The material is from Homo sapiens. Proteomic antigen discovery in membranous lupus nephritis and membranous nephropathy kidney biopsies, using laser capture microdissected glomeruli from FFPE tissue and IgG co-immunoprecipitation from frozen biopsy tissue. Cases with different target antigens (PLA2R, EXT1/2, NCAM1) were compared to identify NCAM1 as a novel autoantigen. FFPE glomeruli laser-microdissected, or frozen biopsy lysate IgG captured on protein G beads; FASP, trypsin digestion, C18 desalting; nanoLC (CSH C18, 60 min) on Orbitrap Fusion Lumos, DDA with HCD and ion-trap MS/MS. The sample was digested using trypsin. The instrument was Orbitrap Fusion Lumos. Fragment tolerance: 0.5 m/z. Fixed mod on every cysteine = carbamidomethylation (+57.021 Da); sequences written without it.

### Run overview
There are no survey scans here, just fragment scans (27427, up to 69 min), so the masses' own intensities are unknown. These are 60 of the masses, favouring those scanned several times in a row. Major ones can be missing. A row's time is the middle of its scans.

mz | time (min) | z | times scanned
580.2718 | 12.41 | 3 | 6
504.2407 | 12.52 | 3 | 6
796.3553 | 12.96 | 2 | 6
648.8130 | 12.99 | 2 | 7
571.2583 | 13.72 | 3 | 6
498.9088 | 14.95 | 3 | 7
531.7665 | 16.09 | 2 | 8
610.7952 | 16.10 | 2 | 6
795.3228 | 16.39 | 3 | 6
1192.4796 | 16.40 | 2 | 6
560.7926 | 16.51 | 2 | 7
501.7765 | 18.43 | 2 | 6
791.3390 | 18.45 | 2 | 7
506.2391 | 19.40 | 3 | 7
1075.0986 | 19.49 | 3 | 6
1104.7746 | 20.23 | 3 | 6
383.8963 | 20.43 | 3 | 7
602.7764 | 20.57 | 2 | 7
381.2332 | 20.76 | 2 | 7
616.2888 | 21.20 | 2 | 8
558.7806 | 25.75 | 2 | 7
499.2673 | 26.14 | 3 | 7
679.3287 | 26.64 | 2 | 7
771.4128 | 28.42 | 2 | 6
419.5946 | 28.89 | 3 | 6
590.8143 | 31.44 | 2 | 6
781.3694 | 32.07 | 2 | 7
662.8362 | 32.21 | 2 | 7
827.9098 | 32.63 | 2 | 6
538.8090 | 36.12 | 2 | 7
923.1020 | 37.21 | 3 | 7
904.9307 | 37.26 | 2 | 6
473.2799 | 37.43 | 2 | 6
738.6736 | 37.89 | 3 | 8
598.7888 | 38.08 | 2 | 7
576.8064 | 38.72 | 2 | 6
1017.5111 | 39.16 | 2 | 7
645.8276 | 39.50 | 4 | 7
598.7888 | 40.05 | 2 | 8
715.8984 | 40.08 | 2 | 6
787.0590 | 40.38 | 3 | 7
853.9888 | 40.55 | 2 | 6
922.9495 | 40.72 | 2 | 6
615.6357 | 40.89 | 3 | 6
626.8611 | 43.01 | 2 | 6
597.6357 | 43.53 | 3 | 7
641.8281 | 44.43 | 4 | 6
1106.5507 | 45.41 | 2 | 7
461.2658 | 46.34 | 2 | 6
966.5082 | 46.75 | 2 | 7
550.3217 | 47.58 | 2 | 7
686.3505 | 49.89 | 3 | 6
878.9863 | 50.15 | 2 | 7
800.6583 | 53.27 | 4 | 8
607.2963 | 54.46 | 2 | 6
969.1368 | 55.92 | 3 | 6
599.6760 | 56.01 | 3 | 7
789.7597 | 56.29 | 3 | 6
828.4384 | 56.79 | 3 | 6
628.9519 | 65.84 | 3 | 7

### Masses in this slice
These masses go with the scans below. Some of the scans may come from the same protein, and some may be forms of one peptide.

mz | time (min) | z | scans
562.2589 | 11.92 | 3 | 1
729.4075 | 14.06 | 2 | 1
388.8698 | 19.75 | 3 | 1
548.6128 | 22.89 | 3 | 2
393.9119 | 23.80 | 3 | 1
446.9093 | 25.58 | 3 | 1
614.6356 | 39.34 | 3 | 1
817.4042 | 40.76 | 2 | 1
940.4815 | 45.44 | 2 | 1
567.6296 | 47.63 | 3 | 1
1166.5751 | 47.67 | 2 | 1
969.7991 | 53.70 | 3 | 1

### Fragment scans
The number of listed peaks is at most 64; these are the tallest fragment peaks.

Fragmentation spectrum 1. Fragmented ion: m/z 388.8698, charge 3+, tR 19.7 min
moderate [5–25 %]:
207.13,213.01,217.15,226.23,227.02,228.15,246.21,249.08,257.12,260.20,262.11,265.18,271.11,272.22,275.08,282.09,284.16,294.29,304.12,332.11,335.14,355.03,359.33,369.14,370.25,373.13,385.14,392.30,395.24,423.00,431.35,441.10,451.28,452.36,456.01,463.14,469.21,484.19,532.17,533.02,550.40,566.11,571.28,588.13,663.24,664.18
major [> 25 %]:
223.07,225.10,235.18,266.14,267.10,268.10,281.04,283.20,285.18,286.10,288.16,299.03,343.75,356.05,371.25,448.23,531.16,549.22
Ions assigned: {"y2 +LR": 288.16, "y3 +C": 448.23, "y4 +T": 549.22, "y4^2": 275.08, "y6^2 +SF": 392.30, "b2 +QR": 285.18, "b4 +PS": 469.21, "b4^2": 235.18, "b6^2 +FT": 359.33, "a2": 257.12, "y4 13C": 550.40}
Suggested sequence: QRPSFTCLR 99%

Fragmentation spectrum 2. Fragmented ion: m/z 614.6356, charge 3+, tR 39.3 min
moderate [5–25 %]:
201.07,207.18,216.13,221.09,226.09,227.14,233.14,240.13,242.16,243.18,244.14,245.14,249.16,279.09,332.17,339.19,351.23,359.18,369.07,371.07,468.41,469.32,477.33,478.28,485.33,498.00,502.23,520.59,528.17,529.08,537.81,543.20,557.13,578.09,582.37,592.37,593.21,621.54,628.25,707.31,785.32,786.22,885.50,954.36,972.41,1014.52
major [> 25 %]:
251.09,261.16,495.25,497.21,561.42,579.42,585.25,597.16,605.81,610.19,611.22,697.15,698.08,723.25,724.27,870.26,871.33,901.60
Ions assigned: {"y2 +NK": 261.16, "y3 +A": 332.17, "y4 +Y": 495.25, "y5 +D": 610.19, "y6 +L": 723.25, "y7 +F": 870.26, "y9^2 +NT": 543.20, "b5": 628.25, "b7 +EN": 871.33, "b8 +T": 972.41, "b3-H2O": 369.07, "b4-H2O": 497.21, "a3": 359.18, "b8-H2O or y8-NH3": 954.36, "y5 13C": 611.22, "y6 13C": 724.27}
Suggested sequence: EKEQLENTFLDYANK 99%

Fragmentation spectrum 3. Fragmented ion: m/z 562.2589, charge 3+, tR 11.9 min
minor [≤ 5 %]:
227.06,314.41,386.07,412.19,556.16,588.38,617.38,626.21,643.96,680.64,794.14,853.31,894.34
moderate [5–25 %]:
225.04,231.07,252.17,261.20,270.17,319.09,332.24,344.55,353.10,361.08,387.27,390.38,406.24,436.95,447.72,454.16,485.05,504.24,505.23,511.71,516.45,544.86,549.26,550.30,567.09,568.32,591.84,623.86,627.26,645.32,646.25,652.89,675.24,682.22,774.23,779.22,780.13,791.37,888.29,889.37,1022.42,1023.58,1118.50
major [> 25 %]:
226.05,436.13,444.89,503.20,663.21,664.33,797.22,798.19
Ions assigned: {"y3 +SGR": 319.09, "y5 +SP": 503.20, "y5^2": 252.17, "y8 +SSP": 774.23, "y11 +PCS": 1118.50, "b6": 567.09, "b12^2": 591.84, "y5-H2O": 485.05, "b6-H2O": 549.26, "y5 13C": 504.24}
Suggested sequence: TPSPSPPCSSSPSPSGR 60%; else PYECIQCGKAHGHK 10%; else another sequence or form 30%

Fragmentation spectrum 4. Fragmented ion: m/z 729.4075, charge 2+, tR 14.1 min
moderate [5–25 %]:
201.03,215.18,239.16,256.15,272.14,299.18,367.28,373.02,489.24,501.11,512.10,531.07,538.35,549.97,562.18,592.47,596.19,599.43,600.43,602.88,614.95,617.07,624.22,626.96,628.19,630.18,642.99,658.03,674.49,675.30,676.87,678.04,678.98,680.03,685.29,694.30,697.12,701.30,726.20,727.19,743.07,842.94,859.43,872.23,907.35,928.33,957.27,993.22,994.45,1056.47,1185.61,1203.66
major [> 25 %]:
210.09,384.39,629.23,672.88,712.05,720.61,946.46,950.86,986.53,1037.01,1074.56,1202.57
Ions assigned: {"y4": 489.24, "y7 +ELQ": 859.43, "y8 +S": 946.46, "y9 +Q": 1074.56, "y10 +Q": 1202.57, "y11^2 +K(+14.02)": 672.88, "b2 +LK(+14.02)": 256.15, "b5 +QQS": 599.43, "b2-NH3": 239.16, "b3-NH3": 367.28, "b9 or y9-H2O": 1056.47, "prec-H2O^2": 720.61, "y10 13C": 1203.66}
Suggested sequence: LK(+14.02)QQSELQSQVR 90%

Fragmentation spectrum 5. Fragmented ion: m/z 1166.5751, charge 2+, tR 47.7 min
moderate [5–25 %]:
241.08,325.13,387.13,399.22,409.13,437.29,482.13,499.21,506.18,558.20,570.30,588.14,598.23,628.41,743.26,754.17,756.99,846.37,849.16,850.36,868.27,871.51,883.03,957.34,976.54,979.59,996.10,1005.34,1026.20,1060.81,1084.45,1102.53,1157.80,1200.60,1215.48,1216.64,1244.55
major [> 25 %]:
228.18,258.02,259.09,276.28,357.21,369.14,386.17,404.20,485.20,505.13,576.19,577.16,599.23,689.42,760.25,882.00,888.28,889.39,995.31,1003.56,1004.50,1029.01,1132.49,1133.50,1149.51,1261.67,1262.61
Ions assigned: {"y2 +TR": 276.28, "y3 +Q": 404.20, "y4 +T": 505.13, "y5 +A": 576.19, "y6 +L": 689.42, "y7 +A": 760.25, "y8 +Q": 888.28, "y9 +N(+0.98)": 1003.56, "y10 +E": 1132.49, "y11 +E": 1261.67, "b2 +VQ": 228.18, "b3 +E": 357.21, "b4 +Q": 485.20, "b5 +L": 598.23, "b10": 1200.60, "y8-NH3": 871.51, "y11-NH3": 1244.55, "a5": 570.30, "b8-NH3 or y15^2": 868.27, "prec-H2O^2": 1157.80, "y10 13C": 1133.50, "y11 13C": 1262.61}
Suggested sequence: VQEQLSSLWEEN(+0.98)QALATQTR 80%; else VQEQLSSLWEENQ(+0.98)ALATQTR 15%

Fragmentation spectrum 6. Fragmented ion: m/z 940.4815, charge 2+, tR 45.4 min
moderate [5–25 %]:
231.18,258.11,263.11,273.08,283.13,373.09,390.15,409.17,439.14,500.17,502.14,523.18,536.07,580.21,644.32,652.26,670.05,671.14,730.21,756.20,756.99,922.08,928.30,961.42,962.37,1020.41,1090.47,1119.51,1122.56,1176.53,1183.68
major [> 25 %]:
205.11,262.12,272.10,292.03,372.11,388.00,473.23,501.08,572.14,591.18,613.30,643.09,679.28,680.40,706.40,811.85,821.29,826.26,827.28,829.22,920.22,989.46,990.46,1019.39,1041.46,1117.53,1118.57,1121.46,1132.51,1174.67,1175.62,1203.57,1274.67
Ions assigned: {"y10": 1019.39, "y15^2": 811.85, "b2 +KE": 258.11, "b4 +QD": 501.08, "b10": 1118.57, "y12-H2O": 1274.67, "b6-H2O": 756.20, "b4 13C": 502.14, "y10 13C": 1020.41, "b10 13C": 1119.51}
Suggested sequence: KEQDSWSEAGGILFKGK 90%

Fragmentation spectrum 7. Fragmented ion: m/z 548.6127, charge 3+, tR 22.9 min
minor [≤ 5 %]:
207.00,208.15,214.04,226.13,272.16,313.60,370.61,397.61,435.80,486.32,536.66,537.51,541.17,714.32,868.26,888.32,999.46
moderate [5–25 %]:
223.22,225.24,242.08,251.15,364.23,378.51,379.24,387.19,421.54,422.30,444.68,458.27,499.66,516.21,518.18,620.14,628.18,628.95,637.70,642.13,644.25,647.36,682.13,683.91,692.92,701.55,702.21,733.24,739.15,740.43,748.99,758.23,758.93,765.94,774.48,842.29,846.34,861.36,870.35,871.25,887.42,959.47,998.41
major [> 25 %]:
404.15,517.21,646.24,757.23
Ions assigned: {"y3 +NDR": 404.15, "y4 +L": 517.21, "y5 +E": 646.24, "y7 +LQ": 887.42, "y11^2": 702.21, "y12^2 +Q": 765.94, "b2 +LQ": 242.08, "b6": 757.23, "b6^2": 379.24, "b7 +L": 870.35, "b8 +Q": 998.41, "b8^2": 499.66, "y2-H2O": 272.16, "y11-H2O^2": 692.92, "a2": 214.04, "y5-H2O or y10-H2O^2": 628.18, "y4 13C": 518.18, "y5 13C": 647.36, "b6 13C": 758.23, "b7 13C": 871.25}
Suggested sequence: LQEK(+14.02)EDLQELNDR 75%; else LQE(+14.02)KEDLQELNDR 5%; else another sequence or form 20%

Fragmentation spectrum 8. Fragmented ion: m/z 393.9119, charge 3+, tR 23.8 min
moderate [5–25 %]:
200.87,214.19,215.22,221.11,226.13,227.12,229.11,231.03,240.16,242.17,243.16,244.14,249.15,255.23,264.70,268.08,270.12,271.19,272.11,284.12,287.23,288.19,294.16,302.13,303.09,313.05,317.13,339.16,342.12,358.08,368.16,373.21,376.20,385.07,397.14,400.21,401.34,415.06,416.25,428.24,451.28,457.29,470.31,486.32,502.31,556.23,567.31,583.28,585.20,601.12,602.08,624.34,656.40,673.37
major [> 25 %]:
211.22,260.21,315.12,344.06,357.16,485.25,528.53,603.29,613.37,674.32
Ions assigned: {"y2 +IK": 260.21, "y3 +P": 357.16, "y4 +I": 470.31, "y5 +P": 567.31, "y6 +G": 624.34, "y6^2": 313.05, "b2 +RG": 214.19, "b3 +T": 315.12, "b4 +I": 428.24, "b5 +G": 485.25, "b6 +A": 556.23, "b7 +G": 613.37, "y2-H2O": 242.17, "y3 13C": 358.08, "b5 13C": 486.32}
Suggested sequence: RGTIGAGPIPIK 99%

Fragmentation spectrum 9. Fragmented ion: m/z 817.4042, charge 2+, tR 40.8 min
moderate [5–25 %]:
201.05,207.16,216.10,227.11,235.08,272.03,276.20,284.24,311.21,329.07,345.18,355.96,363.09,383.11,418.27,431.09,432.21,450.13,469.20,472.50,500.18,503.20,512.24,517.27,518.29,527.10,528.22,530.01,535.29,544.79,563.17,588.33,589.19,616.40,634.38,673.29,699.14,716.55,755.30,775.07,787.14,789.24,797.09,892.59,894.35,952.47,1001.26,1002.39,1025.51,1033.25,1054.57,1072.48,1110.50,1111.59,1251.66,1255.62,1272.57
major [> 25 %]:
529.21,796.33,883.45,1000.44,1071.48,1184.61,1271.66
Ions assigned: {"y2 +EK": 276.20, "y3 +S": 363.09, "y4 +S": 450.13, "y5 +L": 563.17, "b2 +DR": 272.03, "b9": 1071.48, "b10 +L": 1184.61, "b11 +S": 1271.66, "y3-H2O": 345.18, "y4-H2O": 432.21, "b7-H2O": 796.33, "b9-NH3": 1054.57, "b9 13C": 1072.48, "b11 13C": 1272.57}
Suggested sequence: DRATELQEQLSSEK 90%

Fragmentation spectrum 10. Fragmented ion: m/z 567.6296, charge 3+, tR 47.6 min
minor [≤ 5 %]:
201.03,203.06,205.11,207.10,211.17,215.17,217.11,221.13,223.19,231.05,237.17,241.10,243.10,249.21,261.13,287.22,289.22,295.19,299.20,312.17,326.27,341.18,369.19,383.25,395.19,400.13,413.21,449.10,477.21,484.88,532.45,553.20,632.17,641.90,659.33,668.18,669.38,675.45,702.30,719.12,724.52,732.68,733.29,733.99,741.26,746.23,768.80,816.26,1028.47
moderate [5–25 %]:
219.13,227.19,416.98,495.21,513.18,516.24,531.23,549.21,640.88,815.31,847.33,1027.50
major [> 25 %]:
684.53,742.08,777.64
Ions assigned: {"y4": 516.24, "y5 +W": 702.30, "y6 +L": 815.31, "y8 +PD": 1027.50, "y10^2 +PR": 640.88, "y11^2 +S": 684.53, "y12^2 +N(+0.98)": 742.08, "y13^2 +A": 777.64, "b2 +FA": 219.13, "y6 13C": 816.26, "y8 13C": 1028.47}
Suggested sequence: FAN(+0.98)SPRPDLWVLER 98%

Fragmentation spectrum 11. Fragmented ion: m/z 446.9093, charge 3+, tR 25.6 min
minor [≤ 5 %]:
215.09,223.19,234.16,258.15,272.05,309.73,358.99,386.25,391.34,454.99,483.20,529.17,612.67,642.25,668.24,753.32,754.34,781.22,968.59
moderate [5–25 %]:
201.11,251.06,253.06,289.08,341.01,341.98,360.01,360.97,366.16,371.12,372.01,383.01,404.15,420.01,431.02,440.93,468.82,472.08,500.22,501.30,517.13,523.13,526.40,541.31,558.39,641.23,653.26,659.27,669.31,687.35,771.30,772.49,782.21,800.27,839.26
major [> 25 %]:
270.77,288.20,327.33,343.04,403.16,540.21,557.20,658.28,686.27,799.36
Ions assigned: {"y2 +LR": 288.20, "y3 +D": 403.16, "y4 +H": 540.21, "y5 +L": 653.26, "y5^2": 327.33, "b2 +RT": 258.15, "b3 +L": 371.12, "b4 +E": 500.22, "b4^2": 251.06, "b5 +G": 557.20, "b6 +E": 686.27, "b7 +L": 799.36, "b8^2 +H": 468.82, "b9^2 +D": 526.40, "b4-NH3": 483.20, "b6-H2O": 668.24, "y4^2 or b5-NH3^2": 270.77, "prec-H2O^3": 440.93, "b3 13C": 372.01, "y3 13C": 404.15, "b4 13C": 501.30, "b5 13C": 558.39, "b6 13C": 687.35, "b7 13C": 800.27}
Suggested sequence: RTLEGELHDLR 99%

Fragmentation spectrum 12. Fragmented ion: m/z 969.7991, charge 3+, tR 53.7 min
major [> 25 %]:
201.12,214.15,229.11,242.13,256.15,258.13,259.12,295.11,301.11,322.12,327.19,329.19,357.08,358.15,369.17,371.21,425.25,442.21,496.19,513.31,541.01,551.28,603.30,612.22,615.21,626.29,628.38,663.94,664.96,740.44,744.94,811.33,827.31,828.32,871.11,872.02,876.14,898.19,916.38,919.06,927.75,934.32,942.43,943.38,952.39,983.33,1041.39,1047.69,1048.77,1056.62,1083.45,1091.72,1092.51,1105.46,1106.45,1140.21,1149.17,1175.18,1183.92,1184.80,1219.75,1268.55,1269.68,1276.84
Ions assigned: {"y5": 626.29, "y19^3": 663.94, "b2 +WN": 301.11, "b10": 1105.46, "b19^2": 983.33, "b21^2 +DM": 1106.45}
Suggested sequence: WNTHGHVSDASISLGESVSDMAPTRPR 90%

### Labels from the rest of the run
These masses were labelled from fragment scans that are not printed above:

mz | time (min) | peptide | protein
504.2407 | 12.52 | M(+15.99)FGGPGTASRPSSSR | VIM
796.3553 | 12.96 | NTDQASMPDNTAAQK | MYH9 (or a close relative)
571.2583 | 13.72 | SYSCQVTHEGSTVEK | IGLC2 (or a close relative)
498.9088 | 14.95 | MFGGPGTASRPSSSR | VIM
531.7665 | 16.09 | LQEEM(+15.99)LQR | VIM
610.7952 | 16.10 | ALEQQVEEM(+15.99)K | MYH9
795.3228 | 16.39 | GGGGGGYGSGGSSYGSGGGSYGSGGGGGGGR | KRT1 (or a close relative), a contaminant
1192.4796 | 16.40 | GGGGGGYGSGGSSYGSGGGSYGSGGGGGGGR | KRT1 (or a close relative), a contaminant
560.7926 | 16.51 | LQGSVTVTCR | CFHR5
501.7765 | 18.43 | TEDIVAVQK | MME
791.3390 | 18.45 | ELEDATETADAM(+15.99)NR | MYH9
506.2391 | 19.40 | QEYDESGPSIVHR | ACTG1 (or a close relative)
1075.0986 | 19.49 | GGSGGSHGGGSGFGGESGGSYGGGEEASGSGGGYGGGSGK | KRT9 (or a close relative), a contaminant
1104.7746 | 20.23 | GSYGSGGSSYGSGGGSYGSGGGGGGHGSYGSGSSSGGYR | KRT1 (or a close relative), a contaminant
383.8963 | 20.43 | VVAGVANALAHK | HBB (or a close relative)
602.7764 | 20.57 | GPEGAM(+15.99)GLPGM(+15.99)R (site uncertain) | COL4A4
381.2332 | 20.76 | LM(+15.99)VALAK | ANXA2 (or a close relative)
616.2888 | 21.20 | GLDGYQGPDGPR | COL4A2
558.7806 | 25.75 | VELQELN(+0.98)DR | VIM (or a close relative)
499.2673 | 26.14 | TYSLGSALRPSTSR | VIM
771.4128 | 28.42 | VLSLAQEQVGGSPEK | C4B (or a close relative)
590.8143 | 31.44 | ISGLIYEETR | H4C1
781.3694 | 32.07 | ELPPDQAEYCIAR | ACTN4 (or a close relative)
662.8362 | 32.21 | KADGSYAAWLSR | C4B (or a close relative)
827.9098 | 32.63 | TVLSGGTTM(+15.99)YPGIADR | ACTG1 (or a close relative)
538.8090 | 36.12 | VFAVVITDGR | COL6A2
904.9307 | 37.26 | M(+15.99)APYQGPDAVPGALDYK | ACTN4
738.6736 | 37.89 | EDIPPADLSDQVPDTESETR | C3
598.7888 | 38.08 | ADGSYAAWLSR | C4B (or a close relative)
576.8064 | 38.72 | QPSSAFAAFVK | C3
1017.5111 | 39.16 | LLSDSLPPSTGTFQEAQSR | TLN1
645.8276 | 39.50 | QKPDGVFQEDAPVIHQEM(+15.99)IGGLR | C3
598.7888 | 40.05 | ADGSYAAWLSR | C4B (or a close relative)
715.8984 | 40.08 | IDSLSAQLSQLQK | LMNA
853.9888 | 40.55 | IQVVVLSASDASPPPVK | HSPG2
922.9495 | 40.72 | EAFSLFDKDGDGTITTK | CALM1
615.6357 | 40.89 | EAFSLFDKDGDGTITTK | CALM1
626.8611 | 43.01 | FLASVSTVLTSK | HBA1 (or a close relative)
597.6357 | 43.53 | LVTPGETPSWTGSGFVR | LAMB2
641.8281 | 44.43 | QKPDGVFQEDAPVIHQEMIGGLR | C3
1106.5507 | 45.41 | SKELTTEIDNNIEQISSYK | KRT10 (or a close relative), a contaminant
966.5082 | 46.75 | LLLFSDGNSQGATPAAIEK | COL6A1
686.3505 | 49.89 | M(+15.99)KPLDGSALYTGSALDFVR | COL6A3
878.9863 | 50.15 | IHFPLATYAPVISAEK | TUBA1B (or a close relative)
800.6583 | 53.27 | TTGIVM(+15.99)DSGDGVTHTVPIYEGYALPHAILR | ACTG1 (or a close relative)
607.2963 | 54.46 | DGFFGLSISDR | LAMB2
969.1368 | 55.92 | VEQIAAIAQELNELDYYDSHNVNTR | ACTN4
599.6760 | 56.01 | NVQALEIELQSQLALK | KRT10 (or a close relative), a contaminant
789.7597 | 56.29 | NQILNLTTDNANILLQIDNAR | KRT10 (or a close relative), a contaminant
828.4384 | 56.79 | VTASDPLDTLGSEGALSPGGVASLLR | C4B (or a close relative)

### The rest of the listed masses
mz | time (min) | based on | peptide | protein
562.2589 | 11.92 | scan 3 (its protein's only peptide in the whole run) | TPSPSPPCSSSPSPSGR (uncertain) | ULK1, if the peptide is right (rests on one peptide)
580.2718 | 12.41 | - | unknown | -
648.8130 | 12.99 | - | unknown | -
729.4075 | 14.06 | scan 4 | LK(+14.02)QQSELQSQVR | LASP1
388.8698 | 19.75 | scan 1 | QRPSFTCLR | TYRO3
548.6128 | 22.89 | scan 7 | LQEK(+14.02)EDLQELNDR (uncertain) | LMNA, if the peptide is right
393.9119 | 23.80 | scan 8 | RGTIGAGPIPIK | MTSS1
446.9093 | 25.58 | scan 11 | RTLEGELHDLR | LMNA
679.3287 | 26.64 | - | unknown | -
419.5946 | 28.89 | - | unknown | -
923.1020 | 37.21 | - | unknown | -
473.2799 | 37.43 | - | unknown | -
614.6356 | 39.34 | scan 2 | EKEQLENTFLDYANK | CALHM5
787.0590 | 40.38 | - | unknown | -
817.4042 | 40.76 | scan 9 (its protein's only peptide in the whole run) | DRATELQEQLSSEK | AKAP9 (rests on one peptide)
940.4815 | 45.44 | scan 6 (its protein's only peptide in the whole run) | KEQDSWSEAGGILFKGK | CHAF1A (rests on one peptide)
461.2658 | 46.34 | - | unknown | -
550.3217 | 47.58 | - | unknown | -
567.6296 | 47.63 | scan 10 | FAN(+0.98)SPRPDLWVLER | LAMA5 (or a close relative)
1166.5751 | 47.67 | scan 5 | VQEQLSSLWEEN(+0.98)QALATQTR (site uncertain) | LAMA5
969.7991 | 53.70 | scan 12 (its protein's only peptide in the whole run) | WNTHGHVSDASISLGESVSDMAPTRPR | TUBGCP6 (rests on one peptide)
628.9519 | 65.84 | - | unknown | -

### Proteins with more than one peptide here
- Scans 5 and 10: 2 peptides of Laminin subunit alpha-5 (LAMA5, O15230). These scans cover residues 161-174 and 2352-2371 of its 3695 residues. 1 of the peptides could also come from a close relative.